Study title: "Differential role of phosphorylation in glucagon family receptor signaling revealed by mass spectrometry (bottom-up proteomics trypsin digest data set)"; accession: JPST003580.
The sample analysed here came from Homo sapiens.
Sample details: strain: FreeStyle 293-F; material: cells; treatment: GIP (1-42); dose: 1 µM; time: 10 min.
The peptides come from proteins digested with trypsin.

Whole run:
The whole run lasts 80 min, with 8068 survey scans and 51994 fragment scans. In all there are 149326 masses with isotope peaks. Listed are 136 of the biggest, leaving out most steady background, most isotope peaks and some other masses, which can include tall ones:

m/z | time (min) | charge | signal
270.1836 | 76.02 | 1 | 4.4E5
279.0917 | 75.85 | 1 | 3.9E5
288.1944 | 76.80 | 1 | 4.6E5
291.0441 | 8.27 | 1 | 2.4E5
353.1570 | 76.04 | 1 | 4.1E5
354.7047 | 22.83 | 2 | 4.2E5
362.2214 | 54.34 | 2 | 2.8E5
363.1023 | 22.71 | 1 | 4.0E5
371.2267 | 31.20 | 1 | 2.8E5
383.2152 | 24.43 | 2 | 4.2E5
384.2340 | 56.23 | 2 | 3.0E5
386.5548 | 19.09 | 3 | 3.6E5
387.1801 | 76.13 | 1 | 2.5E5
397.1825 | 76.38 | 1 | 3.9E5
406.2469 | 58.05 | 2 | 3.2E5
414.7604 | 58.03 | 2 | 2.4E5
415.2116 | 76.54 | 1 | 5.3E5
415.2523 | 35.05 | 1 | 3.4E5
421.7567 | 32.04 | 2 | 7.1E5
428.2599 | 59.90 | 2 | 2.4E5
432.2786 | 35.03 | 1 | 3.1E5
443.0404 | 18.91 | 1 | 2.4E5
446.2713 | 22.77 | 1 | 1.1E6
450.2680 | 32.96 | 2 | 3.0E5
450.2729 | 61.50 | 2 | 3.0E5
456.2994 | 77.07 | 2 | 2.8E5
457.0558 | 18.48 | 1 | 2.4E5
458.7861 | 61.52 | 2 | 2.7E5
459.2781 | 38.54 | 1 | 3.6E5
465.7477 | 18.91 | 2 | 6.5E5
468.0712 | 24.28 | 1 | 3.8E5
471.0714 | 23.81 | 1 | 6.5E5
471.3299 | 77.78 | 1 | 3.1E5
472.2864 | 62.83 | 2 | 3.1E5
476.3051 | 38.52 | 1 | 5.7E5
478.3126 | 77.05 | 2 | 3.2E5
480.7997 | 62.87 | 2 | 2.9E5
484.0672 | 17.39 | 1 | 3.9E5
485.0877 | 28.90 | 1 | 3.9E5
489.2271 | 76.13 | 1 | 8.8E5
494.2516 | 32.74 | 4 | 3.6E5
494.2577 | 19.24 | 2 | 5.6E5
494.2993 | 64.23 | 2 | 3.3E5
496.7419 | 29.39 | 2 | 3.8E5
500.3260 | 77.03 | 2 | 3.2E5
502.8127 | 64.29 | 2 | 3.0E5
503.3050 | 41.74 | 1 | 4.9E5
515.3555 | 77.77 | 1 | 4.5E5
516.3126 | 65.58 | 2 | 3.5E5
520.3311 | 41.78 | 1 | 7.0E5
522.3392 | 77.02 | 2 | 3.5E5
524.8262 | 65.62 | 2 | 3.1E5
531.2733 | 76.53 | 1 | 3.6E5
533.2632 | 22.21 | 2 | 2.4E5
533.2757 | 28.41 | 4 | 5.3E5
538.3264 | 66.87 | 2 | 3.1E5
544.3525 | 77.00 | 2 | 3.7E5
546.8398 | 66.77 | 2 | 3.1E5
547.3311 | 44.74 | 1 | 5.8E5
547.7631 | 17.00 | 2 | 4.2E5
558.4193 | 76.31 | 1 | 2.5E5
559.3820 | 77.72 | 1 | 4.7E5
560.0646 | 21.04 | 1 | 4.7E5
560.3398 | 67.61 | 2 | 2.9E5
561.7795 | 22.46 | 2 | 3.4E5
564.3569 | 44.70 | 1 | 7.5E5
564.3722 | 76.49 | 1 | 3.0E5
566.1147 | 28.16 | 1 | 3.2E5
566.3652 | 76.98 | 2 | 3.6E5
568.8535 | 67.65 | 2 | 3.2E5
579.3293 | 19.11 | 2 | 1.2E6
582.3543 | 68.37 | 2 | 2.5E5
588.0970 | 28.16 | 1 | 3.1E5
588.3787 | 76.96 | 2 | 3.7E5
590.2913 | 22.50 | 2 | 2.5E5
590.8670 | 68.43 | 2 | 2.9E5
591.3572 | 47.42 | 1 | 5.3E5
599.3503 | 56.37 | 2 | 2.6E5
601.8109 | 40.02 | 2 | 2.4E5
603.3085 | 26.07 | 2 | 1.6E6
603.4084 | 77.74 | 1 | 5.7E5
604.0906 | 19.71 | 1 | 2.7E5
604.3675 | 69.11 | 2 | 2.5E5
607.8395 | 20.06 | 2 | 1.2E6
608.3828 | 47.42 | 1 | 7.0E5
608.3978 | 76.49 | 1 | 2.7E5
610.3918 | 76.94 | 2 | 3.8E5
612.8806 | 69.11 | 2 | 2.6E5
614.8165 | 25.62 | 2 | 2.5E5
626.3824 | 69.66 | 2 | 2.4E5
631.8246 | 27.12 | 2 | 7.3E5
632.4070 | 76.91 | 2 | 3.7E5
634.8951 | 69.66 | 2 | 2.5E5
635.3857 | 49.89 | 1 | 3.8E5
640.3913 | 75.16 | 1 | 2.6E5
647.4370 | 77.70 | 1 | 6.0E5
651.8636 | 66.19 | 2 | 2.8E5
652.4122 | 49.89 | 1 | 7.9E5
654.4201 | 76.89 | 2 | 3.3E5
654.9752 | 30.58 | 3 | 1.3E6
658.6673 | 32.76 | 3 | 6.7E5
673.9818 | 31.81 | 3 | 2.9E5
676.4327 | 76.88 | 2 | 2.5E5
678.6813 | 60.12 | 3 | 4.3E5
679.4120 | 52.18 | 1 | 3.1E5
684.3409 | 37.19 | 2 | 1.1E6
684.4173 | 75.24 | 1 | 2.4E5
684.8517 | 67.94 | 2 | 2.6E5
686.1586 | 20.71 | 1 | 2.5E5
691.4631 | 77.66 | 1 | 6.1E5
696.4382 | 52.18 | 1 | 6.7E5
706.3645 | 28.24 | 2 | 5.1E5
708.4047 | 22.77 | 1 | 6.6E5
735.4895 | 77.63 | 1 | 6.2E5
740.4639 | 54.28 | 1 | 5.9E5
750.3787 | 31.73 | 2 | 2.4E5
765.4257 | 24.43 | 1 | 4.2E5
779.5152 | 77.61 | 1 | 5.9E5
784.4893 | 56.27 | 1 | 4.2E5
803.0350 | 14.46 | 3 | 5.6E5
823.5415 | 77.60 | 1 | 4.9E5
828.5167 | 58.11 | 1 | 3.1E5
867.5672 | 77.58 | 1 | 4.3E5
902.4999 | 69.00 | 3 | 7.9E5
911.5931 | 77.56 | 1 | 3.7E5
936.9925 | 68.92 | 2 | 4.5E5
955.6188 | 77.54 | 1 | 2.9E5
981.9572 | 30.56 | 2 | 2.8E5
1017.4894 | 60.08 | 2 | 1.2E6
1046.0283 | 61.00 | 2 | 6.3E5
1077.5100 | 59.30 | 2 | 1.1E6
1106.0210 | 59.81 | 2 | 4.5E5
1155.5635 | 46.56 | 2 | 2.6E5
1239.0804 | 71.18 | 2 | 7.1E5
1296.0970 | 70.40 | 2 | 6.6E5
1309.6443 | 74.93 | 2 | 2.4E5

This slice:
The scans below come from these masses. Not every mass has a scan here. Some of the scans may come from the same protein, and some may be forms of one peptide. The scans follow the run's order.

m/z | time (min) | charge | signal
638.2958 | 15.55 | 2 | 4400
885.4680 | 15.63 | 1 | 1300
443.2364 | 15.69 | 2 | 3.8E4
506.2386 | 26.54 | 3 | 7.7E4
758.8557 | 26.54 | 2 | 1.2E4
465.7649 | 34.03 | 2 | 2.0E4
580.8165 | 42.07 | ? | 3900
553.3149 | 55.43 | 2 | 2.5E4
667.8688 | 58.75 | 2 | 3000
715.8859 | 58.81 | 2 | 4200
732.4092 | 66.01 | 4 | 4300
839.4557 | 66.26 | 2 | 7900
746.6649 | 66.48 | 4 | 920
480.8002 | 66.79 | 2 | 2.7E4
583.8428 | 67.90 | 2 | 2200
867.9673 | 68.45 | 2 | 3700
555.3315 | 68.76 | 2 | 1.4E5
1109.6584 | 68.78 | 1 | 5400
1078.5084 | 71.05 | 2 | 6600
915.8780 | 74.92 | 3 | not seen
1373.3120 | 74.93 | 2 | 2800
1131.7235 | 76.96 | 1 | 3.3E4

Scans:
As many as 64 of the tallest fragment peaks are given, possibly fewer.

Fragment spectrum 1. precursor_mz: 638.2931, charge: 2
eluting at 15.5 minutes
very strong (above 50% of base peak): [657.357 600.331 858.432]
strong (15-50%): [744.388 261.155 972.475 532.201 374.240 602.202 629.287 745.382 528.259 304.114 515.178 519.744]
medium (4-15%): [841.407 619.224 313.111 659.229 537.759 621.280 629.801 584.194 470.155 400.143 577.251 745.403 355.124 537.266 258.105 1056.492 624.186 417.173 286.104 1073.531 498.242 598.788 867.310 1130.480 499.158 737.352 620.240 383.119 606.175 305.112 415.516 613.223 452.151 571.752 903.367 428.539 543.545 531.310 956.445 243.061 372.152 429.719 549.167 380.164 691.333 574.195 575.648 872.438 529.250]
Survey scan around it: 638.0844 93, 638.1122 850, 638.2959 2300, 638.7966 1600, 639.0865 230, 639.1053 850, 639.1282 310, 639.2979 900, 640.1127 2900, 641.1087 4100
Peptide matches:
* SDTNNSGPEINK (very strong, 99%)
Protein: Probable helicase with zinc finger domain (HELZ, P42694)
Fragment assignments: [(261.155, "y2+"), (374.240, "y3+"), (600.331, "y5+"), (657.357, "y6+"), (744.388, "y7+"), (858.432, "y8+"), (429.719, "y8++"), (972.475, "y9+"), (1073.531, "y10+"), (537.266, "y10++"), (304.114, "b3+"), (532.201, "b5+"), (841.407, "y8-NH3+"), (1056.492, "y10-NH3+"), (528.259, "y10-H2O++"), (286.104, "b3-H2O+"), (400.143, "b4-H2O+"), (515.178, "b5-NH3+"), (602.202, "b6-NH3+"), (659.229, "b7-NH3+"), (629.287, "prec-H2O++"), (417.173, "internal TNNS")]

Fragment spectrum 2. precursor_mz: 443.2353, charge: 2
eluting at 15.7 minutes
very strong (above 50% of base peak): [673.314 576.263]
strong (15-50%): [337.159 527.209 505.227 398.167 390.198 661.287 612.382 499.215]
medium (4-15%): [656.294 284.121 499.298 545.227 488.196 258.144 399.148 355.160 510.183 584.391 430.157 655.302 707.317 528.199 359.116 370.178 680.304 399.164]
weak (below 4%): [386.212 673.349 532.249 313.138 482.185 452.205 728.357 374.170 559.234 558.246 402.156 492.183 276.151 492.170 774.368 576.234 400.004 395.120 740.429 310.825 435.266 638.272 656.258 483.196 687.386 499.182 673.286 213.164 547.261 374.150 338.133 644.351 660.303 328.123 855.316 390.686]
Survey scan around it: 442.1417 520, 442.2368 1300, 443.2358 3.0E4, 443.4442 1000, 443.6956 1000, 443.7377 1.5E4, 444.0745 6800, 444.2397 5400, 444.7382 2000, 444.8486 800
Peptide matches:
* LVPADNEK (very strong, 99%)
Protein: Dihydrolipoyllysine-residue acetyltransferase component of pyruvate dehydrogenase complex, mitochondrial (DLAT, P10515)
Fragment assignments: [(276.151, "y2+"), (390.198, "y3+"), (505.227, "y4+"), (576.263, "y5+"), (673.314, "y6+"), (337.159, "y6++"), (213.164, "b2+"), (258.144, "y2-H2O+"), (488.196, "y4-NH3+"), (558.246, "y5-H2O+"), (559.234, "y5-NH3+"), (655.302, "y6-H2O+"), (656.294, "y6-NH3+"), (398.167, "internal PADN"), (430.157, "internal ADNE"), (527.209, "internal PADNE")]

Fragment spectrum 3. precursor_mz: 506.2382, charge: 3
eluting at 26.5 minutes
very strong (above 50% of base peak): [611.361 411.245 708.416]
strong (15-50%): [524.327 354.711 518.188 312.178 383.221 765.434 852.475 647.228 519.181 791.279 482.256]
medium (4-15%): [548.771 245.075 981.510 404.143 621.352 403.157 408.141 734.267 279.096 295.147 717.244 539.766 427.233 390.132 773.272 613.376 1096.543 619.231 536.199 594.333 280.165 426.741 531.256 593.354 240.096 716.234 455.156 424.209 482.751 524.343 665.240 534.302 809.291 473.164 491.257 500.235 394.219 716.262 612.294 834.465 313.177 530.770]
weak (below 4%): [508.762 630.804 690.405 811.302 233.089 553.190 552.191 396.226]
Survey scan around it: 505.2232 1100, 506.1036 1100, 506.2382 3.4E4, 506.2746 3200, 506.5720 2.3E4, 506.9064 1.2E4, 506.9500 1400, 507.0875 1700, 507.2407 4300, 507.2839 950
Peptide matches:
* QEYDESGPSIVHR (very strong, 99%)
Protein: Actin, cytoplasmic 2 (ACTG1, P63261) (or a close relative)
Fragment assignments: [(312.178, "y2+"), (411.245, "y3+"), (524.327, "y4+"), (611.361, "y5+"), (708.416, "y6+"), (354.711, "y6++"), (765.434, "y7+"), (383.221, "y7++"), (852.475, "y8+"), (426.741, "y8++"), (981.510, "y9+"), (491.257, "y9++"), (1096.543, "y10+"), (548.771, "y10++"), (536.199, "b4+"), (665.240, "b5+"), (809.291, "b7+"), (295.147, "y2-NH3+"), (394.219, "y3-NH3+"), (593.354, "y5-H2O+"), (594.333, "y5-NH3+"), (690.405, "y6-H2O+"), (834.465, "y8-H2O+"), (482.256, "y9-H2O++"), (482.751, "y9-NH3++"), (539.766, "y10-H2O++"), (240.096, "b2-H2O+"), (403.157, "b3-H2O+"), (404.143, "b3-NH3+"), (518.188, "b4-H2O+"), (647.228, "b5-H2O+"), (734.267, "b6-H2O+"), (791.279, "b7-H2O+"), (500.235, "prec-H2O+++"), (245.075, "internal DE"), (279.096, "internal YD"), (390.132, "internal EYD-H2O"), (408.141, "internal EYD"), (534.302, "internal PSIVH")]

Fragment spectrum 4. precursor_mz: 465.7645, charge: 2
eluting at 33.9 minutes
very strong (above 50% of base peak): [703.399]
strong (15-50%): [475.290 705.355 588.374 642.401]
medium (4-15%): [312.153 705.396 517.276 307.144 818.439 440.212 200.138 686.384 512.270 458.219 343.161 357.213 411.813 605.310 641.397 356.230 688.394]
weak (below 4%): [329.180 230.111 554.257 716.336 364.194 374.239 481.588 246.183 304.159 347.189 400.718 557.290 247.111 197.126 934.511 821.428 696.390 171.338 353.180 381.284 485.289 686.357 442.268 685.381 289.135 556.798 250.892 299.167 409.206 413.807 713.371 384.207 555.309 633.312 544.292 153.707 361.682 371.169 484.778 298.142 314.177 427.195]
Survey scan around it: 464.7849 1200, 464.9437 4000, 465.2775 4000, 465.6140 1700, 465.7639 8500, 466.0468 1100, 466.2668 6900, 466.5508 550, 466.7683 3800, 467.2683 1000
Peptide matches:
* (+57.02)-GIDLTQVK (moderate, 70%)
* something else (very weak, 30%)
Protein: Dihydrolipoyllysine-residue acetyltransferase component of pyruvate dehydrogenase complex, mitochondrial (DLAT, P10515), if the peptide is right
Fragment assignments: [(246.183, "y2+"), (374.239, "y3+"), (475.290, "y4+"), (588.374, "y5+"), (703.399, "y6+"), (343.161, "b3+"), (557.290, "b5+"), (356.230, "y3-H2O+"), (357.213, "y3-NH3+"), (685.381, "y6-H2O+"), (686.384, "y6-NH3+"), (200.138, "a2+"), (329.180, "internal TQV"), (442.268, "internal LTQV")]

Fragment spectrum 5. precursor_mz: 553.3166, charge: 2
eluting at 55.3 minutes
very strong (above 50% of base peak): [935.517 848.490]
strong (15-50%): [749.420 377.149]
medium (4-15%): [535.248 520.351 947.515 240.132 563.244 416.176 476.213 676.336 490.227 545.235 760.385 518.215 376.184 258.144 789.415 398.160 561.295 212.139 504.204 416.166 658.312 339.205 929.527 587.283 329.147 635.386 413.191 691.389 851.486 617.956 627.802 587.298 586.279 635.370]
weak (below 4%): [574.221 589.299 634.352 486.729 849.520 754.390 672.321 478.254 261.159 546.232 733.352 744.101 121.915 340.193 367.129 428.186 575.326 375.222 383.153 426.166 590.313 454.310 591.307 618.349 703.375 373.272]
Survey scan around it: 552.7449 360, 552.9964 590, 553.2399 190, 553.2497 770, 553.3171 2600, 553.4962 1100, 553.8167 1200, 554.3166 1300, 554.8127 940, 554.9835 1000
Peptide matches:
* (+57.02)-ISVNDFIIK (strong, 85%)
* something else (very weak, 15%)
Protein: Dihydrolipoyllysine-residue acetyltransferase component of pyruvate dehydrogenase complex, mitochondrial (DLAT, P10515)
Fragment assignments: [(520.351, "y4+"), (635.370, "y5+"), (749.420, "y6+"), (848.490, "y7+"), (935.517, "y8+"), (258.144, "b2+"), (586.279, "b5+"), (733.352, "b6+"), (618.349, "y5-NH3+"), (240.132, "b2-H2O+"), (339.205, "b3-H2O+"), (261.159, "internal FI"), (329.147, "internal VND"), (376.184, "internal DFI"), (416.176, "internal SVND"), (476.213, "internal VNDF"), (490.227, "internal NDFI")]

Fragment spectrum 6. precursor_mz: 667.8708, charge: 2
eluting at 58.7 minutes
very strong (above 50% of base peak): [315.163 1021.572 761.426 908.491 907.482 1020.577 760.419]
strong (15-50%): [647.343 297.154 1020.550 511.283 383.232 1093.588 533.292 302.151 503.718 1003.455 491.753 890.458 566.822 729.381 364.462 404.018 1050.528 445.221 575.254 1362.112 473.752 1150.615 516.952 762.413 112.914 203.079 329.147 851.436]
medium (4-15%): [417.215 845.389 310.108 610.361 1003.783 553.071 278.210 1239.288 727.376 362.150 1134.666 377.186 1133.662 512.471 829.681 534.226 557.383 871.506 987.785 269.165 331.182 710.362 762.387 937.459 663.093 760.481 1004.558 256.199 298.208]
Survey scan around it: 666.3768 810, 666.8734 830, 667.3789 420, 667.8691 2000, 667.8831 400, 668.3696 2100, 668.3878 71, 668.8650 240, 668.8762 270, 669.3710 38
Peptide matches:
* NSILFLNSLDAK (very strong, 99%)
Protein: DnaJ homolog subfamily C member 10 (DNAJC10, Q8IXB1)
Fragment assignments: [(533.292, "y5+"), (647.343, "y6+"), (760.419, "y7+"), (907.482, "y8+"), (1020.577, "y9+"), (1133.662, "y10+"), (315.163, "b3+"), (890.458, "y8-NH3+"), (297.154, "b3-H2O+"), (908.491, "y8+ isotope"), (1134.666, "y10+ isotope")]

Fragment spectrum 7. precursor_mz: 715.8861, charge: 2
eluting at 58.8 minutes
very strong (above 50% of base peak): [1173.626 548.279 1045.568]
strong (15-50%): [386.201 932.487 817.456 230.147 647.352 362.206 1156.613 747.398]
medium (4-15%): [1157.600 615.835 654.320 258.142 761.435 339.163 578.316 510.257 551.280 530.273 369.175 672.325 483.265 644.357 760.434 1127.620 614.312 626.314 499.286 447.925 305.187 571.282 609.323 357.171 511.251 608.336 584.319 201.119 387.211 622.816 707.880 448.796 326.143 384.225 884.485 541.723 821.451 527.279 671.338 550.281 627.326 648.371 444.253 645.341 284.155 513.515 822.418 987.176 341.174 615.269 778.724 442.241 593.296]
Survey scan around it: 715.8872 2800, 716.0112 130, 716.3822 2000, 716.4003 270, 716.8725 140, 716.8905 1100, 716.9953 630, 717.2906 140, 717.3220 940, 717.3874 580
Peptide matches:
* (+57.02)-SIQLDGLVWGASK (moderate, 70%)
* something else (very weak, 30%)
Protein: Elongation factor 1-delta (EEF1D, P29692), if the peptide is right
Fragment assignments: [(305.187, "y3+"), (362.206, "y4+"), (548.279, "y5+"), (647.352, "y6+"), (760.434, "y7+"), (817.456, "y8+"), (932.487, "y9+"), (1045.568, "y10+"), (1173.626, "y11+"), (258.142, "b2+"), (386.201, "b3+"), (499.286, "b4+"), (614.312, "b5+"), (671.338, "b6+"), (530.273, "y5-H2O+"), (1156.613, "y11-NH3+"), (578.316, "y11-H2O++"), (369.175, "b3-NH3+"), (654.320, "b6-NH3+"), (230.147, "a2+")]

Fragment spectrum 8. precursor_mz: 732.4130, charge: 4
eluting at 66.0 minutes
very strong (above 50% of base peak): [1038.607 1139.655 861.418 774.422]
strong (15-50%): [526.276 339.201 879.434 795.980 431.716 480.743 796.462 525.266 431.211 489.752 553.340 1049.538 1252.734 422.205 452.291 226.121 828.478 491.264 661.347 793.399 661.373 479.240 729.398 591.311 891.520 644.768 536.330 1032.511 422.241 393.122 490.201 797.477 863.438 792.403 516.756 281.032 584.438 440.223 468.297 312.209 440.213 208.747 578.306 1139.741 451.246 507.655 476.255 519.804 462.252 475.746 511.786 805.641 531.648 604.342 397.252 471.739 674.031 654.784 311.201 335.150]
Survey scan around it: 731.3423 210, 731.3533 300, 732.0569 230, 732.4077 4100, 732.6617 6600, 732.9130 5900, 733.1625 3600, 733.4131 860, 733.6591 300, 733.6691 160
Peptide matches:
* QNHVVDVSVAVSTPAGLITPIVFNAHIK (very strong, 99%)
Protein: Dihydrolipoyllysine-residue acetyltransferase component of pyruvate dehydrogenase complex, mitochondrial (DLAT, P10515)
Fragment assignments: [(397.252, "y3+"), (468.297, "y4+"), (729.398, "y6+"), (828.478, "y7+"), (1038.607, "y9+"), (519.804, "y9++"), (1139.655, "y10+"), (1252.734, "y11+"), (795.980, "y15++"), (479.240, "b4+"), (578.306, "b5+"), (792.403, "b7+"), (879.434, "b8+"), (440.223, "b8++"), (489.752, "b9++"), (1049.538, "b10+"), (525.266, "b10++"), (861.418, "b8-H2O+"), (431.211, "b8-H2O++"), (480.743, "b9-H2O++"), (1032.511, "b10-NH3+"), (516.756, "b10-NH3++"), (226.121, "internal PAG"), (339.201, "internal PAGL")]

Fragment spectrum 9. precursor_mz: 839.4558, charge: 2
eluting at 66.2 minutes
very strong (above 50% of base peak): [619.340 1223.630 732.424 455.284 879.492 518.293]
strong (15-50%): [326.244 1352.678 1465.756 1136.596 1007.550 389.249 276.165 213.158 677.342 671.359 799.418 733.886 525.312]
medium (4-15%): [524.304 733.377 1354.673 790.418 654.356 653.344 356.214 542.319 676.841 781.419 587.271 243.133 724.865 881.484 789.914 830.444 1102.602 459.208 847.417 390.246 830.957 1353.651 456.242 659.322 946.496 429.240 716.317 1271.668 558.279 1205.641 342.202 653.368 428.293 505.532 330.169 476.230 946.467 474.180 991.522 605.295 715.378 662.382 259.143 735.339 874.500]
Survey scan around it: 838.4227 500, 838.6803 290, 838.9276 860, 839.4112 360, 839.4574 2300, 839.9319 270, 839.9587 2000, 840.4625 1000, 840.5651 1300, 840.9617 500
Peptide matches:
* VLLESEQFLTELTR (very strong, 99%)
Protein: Signal recognition particle 14 kDa protein (SRP14, P37108)
Fragment assignments: [(276.165, "y2+"), (389.249, "y3+"), (518.293, "y4+"), (619.340, "y5+"), (732.424, "y6+"), (879.492, "y7+"), (1007.550, "y8+"), (1136.596, "y9+"), (1223.630, "y10+"), (1352.678, "y11+"), (676.841, "y11++"), (1465.756, "y12+"), (733.377, "y12++"), (789.914, "y13++"), (213.158, "b2+"), (326.244, "b3+"), (455.284, "b4+"), (542.319, "b5+"), (671.359, "b6+"), (799.418, "b7+"), (946.496, "b8+"), (259.143, "y2-NH3+"), (724.865, "y12-NH3++"), (524.304, "b5-H2O+"), (653.344, "b6-H2O+"), (781.419, "b7-H2O+"), (1271.668, "b11-H2O+"), (830.444, "prec-H2O++"), (830.957, "prec-NH3++"), (243.133, "internal LE"), (459.208, "internal LESE"), (474.180, "internal ESEQ"), (790.418, "y13++ isotope")]

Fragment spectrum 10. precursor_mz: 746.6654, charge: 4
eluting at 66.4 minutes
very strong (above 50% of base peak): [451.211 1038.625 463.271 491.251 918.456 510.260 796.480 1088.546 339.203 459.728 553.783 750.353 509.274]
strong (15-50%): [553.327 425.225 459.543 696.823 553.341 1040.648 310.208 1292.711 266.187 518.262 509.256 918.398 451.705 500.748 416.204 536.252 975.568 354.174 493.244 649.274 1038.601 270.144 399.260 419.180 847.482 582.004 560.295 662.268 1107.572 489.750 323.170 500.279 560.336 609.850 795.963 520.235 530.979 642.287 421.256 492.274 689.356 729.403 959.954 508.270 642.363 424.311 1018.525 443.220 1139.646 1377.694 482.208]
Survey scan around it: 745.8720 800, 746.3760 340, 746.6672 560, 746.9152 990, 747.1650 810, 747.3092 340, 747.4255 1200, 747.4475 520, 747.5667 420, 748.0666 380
Peptide matches:
* QNH(+57.02)VVDVSVAVSTPAGLITPIVFNAHIK (very weak, 20%)
* (+57.02)-QNHVVDVSVAVSTPAGLITPIVFNAHIK (very weak, 10%)
* something else (moderate, 70%)
Positional isomers that this scan does not fully resolve.
Protein: Dihydrolipoyllysine-residue acetyltransferase component of pyruvate dehydrogenase complex, mitochondrial (DLAT, P10515), if the peptide is right
Fragment assignments (first sequence): [(729.403, "y6+"), (1038.601, "y9+"), (1139.646, "y10+"), (795.963, "y15++"), (530.979, "y15+++"), (536.252, "b4+"), (750.353, "b6+"), (518.262, "b9++"), (553.783, "b10++"), (419.180, "b3-H2O+"), (416.204, "b7-H2O++"), (459.728, "b8-H2O++"), (509.256, "b9-H2O++"), (1088.546, "b10-H2O+"), (270.144, "internal TPA"), (310.208, "internal PIV"), (339.203, "internal PAGL"), (553.327, "internal PAGLIT")]

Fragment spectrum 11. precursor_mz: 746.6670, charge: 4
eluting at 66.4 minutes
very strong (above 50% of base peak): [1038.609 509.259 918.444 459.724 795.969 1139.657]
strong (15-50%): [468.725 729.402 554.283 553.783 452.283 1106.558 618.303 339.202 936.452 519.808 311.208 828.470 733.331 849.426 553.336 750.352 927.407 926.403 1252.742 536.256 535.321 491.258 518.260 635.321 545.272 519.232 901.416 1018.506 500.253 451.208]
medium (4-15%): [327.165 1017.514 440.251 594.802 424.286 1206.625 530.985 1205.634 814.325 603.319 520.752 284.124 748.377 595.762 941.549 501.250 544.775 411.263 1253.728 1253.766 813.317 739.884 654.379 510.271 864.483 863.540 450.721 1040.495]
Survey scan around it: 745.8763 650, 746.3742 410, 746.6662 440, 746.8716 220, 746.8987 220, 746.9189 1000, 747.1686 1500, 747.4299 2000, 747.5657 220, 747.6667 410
Peptide matches:
* QNH(+57.02)VVDVSVAVSTPAGLITPIVFNAHIK (very weak, 35%)
* (+57.02)-QNHVVDVSVAVSTPAGLITPIVFNAHIK (very weak, 25%)
* something else (weak, 40%)
Positional isomers that this scan does not fully resolve.
Protein: Dihydrolipoyllysine-residue acetyltransferase component of pyruvate dehydrogenase complex, mitochondrial (DLAT, P10515), if the peptide is right
Fragment assignments (first sequence): [(729.402, "y6+"), (828.470, "y7+"), (941.549, "y8+"), (1038.609, "y9+"), (519.808, "y9++"), (1139.657, "y10+"), (1252.742, "y11+"), (795.969, "y15++"), (530.985, "y15+++"), (536.256, "b4+"), (635.321, "b5+"), (750.352, "b6+"), (849.426, "b7+"), (936.452, "b8+"), (468.725, "b8++"), (518.260, "b9++"), (1106.558, "b10+"), (553.783, "b10++"), (1205.634, "b11+"), (603.319, "b11++"), (519.232, "b4-NH3+"), (618.303, "b5-NH3+"), (733.331, "b6-NH3+"), (918.444, "b8-H2O+"), (459.724, "b8-H2O++"), (1017.514, "b9-H2O+"), (1018.506, "b9-NH3+"), (509.259, "b9-H2O++"), (544.775, "b10-H2O++"), (545.272, "b10-NH3++"), (594.802, "b11-NH3++"), (327.165, "internal TPAG"), (339.202, "internal PAGL"), (411.263, "internal TPIV"), (452.283, "internal PAGLI"), (553.336, "internal PAGLIT"), (554.283, "b10++ isotope")]

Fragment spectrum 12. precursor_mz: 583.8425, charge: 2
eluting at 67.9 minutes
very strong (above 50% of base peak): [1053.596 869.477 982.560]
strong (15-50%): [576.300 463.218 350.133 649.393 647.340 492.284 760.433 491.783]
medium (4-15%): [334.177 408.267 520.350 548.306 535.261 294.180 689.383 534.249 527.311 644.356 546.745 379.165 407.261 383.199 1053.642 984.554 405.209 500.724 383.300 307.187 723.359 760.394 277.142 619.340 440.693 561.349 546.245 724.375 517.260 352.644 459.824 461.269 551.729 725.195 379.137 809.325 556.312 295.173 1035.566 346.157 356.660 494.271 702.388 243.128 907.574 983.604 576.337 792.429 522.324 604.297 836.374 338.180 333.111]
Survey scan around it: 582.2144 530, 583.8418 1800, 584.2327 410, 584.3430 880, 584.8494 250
Peptide matches:
* IAIYE(+57.02)LLFK (weak, 40%)
* something else (weak, 60%)
Protein: Small ribosomal subunit protein eS10 (RPS10, P46783), if the peptide is right
Fragment assignments: [(294.180, "y2+"), (407.261, "y3+"), (520.350, "y4+"), (869.477, "y6+"), (982.560, "y7+"), (491.783, "y7++"), (1053.596, "y8+"), (527.311, "y8++"), (461.269, "b4+"), (647.340, "b5+"), (760.433, "b6+"), (689.383, "y5-NH3+"), (350.133, "internal YE(+57.02)"), (463.218, "internal IYE(+57.02)"), (576.300, "internal IYE(+57.02)L")]

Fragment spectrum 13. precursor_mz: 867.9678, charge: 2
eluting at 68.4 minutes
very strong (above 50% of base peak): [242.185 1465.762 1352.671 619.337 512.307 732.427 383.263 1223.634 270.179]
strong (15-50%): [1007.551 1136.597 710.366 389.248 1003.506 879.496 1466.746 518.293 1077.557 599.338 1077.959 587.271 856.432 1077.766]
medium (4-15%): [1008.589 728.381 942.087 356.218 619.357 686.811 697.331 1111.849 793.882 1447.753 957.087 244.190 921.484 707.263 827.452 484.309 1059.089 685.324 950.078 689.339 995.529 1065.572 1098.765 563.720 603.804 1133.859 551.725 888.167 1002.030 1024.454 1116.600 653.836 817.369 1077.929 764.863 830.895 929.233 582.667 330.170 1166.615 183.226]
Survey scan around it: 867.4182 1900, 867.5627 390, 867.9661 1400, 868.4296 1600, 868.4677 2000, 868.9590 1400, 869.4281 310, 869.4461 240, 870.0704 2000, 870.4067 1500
Against scan 9, this peptide measures about 57.02 Da heavier. The peaks in common include scan 9's y5+, y6+, y7+, y8+, y9+, y10+, y11+ and y12+. Moved by the same mass: that scan's b2+ to 270.179, b3+ to 383.263, b4+ to 512.307, b5+ to 599.338, b6+ to 728.381.
Peptide matches:
* (+57.02)-VLLESEQFLTELTR (moderate, 70%)
* something else (very weak, 30%)
Protein: Signal recognition particle 14 kDa protein (SRP14, P37108), if the peptide is right
Fragment assignments: [(389.248, "y3+"), (518.293, "y4+"), (619.337, "y5+"), (732.427, "y6+"), (879.496, "y7+"), (1007.551, "y8+"), (1136.597, "y9+"), (1223.634, "y10+"), (1352.671, "y11+"), (1465.762, "y12+"), (270.179, "b2+"), (383.263, "b3+"), (512.307, "b4+"), (599.338, "b5+"), (728.381, "b6+"), (856.432, "b7+"), (1003.506, "b8+"), (1116.600, "b9+"), (603.804, "y10-NH3++"), (1447.753, "y12-H2O+"), (710.366, "b6-H2O+"), (242.185, "a2+"), (484.309, "a4+"), (356.218, "internal LLE")]

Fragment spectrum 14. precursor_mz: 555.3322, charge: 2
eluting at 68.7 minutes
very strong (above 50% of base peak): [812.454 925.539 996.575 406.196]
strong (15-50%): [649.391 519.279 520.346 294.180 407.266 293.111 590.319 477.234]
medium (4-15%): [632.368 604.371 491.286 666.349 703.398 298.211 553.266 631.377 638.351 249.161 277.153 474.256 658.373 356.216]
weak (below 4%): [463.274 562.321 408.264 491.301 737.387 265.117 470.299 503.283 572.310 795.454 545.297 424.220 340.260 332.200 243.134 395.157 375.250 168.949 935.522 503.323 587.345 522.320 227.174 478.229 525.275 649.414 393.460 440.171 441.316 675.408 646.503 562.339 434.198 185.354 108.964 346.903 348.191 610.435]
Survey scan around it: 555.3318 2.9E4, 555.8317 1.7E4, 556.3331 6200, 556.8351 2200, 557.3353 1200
Peptide matches:
* IAIYELLFK (very strong, 99%)
Protein: Small ribosomal subunit protein eS10 (RPS10, P46783)
Fragment assignments: [(294.180, "y2+"), (407.266, "y3+"), (520.346, "y4+"), (649.391, "y5+"), (812.454, "y6+"), (925.539, "y7+"), (463.274, "y7++"), (996.575, "y8+"), (298.211, "b3+"), (590.319, "b5+"), (703.398, "b6+"), (277.153, "y2-NH3+"), (503.323, "y4-NH3+"), (631.377, "y5-H2O+"), (632.368, "y5-NH3+"), (572.310, "b5-H2O+"), (562.321, "a5+"), (675.408, "a6+"), (227.174, "internal LL"), (243.134, "internal EL"), (265.117, "internal YE-CO"), (293.111, "internal YE"), (348.191, "internal AIY"), (356.216, "internal ELL"), (406.196, "internal IYE"), (477.234, "internal AIYE"), (503.283, "internal ELLF"), (519.279, "internal IYEL")]

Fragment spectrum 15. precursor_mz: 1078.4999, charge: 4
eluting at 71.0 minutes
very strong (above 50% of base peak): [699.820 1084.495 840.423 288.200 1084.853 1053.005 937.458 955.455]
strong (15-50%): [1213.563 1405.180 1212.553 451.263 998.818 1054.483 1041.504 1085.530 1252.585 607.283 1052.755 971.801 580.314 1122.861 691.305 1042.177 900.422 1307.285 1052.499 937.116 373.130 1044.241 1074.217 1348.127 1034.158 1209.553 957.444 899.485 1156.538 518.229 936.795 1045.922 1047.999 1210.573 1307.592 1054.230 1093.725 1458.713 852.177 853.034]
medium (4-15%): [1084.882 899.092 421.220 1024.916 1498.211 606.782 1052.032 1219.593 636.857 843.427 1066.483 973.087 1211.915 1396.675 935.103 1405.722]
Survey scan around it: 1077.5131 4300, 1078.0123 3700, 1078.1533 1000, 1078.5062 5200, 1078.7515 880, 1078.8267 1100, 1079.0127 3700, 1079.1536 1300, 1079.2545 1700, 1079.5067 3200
Peptide matches: no confident match

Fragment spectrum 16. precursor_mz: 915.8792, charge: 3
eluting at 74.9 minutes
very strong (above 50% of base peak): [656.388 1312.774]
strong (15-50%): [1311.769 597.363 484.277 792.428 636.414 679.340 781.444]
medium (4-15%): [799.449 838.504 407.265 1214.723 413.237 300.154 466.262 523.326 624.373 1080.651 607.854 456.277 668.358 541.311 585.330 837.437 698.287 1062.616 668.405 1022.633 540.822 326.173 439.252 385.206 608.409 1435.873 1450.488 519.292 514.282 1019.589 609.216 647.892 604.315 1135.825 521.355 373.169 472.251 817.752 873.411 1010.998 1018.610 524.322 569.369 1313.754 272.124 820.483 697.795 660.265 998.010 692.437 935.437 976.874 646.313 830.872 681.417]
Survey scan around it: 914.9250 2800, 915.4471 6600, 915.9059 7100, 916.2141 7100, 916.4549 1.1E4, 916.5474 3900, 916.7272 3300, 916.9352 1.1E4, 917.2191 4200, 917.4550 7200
Peptide matches:
* EAVLAITTPLAIQLPPVLIIGPYGTGK (strong, 90%)
Protein: Probable helicase with zinc finger domain (HELZ, P42694)
Fragment assignments: [(679.340, "y7+"), (792.428, "y8+"), (1018.610, "y10+"), (1214.723, "y12+"), (607.854, "y12++"), (1311.769, "y13+"), (656.388, "y13++"), (300.154, "b3+"), (413.237, "b4+"), (484.277, "b5+"), (597.363, "b6+"), (799.449, "b8+"), (1080.651, "b11+"), (604.315, "y6-H2O+"), (466.262, "b5-H2O+"), (781.444, "b8-H2O+"), (1062.616, "b11-H2O+"), (569.369, "a6+"), (407.265, "internal LPPV"), (523.326, "internal PLAIQ"), (1312.774, "y13+ isotope")]

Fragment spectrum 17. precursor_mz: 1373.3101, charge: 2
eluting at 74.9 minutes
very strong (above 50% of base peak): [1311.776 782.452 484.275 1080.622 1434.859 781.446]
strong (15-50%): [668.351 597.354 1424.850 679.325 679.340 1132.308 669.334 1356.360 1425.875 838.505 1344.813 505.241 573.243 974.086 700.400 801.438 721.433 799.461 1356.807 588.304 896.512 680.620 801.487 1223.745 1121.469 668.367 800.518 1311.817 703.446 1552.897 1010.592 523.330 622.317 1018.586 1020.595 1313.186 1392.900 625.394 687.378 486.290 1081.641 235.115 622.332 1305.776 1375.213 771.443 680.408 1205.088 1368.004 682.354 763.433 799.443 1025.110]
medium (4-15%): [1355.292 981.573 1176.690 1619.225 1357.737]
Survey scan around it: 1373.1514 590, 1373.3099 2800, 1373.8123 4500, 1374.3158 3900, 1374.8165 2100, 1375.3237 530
Same neutral mass as scan 16, in a different charge state and at about the same time. Shared peaks include scan 16's b5+, b6+, b8+, y7+ and y13+.
Peptide matches:
* EAVLAITTPLAIQLPPVLIIGPYGTGK (strong, 85%)
* something else (very weak, 15%)
Protein: Probable helicase with zinc finger domain (HELZ, P42694)
Fragment assignments: [(622.317, "y6+"), (679.340, "y7+"), (1018.586, "y10+"), (1311.776, "y13+"), (1424.850, "y14+"), (1552.897, "y15+"), (974.086, "y19++"), (1223.745, "y24++"), (484.275, "b5+"), (597.354, "b6+"), (799.461, "b8+"), (896.512, "b9+"), (1080.622, "b11+"), (1434.859, "b14+"), (680.408, "b7-H2O+"), (781.446, "b8-H2O+")]

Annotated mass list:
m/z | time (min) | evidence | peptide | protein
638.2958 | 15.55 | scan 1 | SDTNNSGPEINK | HELZ
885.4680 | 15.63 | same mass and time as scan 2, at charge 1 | LVPADNEK | DLAT
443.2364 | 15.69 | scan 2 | LVPADNEK | DLAT
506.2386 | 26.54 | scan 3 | QEYDESGPSIVHR | ACTG1 (or a close relative)
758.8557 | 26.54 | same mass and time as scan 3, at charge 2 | QEYDESGPSIVHR | ACTG1 (or a close relative)
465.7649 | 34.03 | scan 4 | (+57.02)-GIDLTQVK (uncertain) | DLAT, if the peptide is right
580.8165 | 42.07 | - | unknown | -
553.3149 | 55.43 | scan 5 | (+57.02)-ISVNDFIIK | DLAT
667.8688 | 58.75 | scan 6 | NSILFLNSLDAK | DNAJC10
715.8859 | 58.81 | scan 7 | (+57.02)-SIQLDGLVWGASK (uncertain) | EEF1D, if the peptide is right
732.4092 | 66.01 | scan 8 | QNHVVDVSVAVSTPAGLITPIVFNAHIK | DLAT
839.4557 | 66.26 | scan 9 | VLLESEQFLTELTR | SRP14
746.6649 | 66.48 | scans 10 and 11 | QNH(+57.02)VVDVSVAVSTPAGLITPIVFNAHIK (only a guess) | DLAT, if the peptide is right
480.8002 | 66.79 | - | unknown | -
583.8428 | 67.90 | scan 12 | IAIYE(+57.02)LLFK (only a guess) | RPS10, if the peptide is right
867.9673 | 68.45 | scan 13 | (+57.02)-VLLESEQFLTELTR (uncertain) | SRP14, if the peptide is right
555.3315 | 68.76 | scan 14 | IAIYELLFK | RPS10
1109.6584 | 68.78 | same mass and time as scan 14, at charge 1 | IAIYELLFK | RPS10
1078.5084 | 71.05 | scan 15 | unknown | -
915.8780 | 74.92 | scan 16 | EAVLAITTPLAIQLPPVLIIGPYGTGK | HELZ
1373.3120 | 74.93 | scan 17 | EAVLAITTPLAIQLPPVLIIGPYGTGK | HELZ
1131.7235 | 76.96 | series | probably an ethoxylated polymer, one of a series with steps of C2H4O | -

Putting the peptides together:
- Scans 1, 16 and 17: 2 peptides of Probable helicase with zinc finger domain (HELZ, P42694). These scans cover residues 648-674 and 1282-1293 of its 1942 residues.
- Scans 2, 5 and 8: 3 peptides of Dihydrolipoyllysine-residue acetyltransferase component of pyruvate dehydrogenase complex, mitochondrial (DLAT, P10515). These scans cover residues 474-482, 505-532 and 597-604 of its 647 residues. Scans 4, 10 and 11 may belong here too.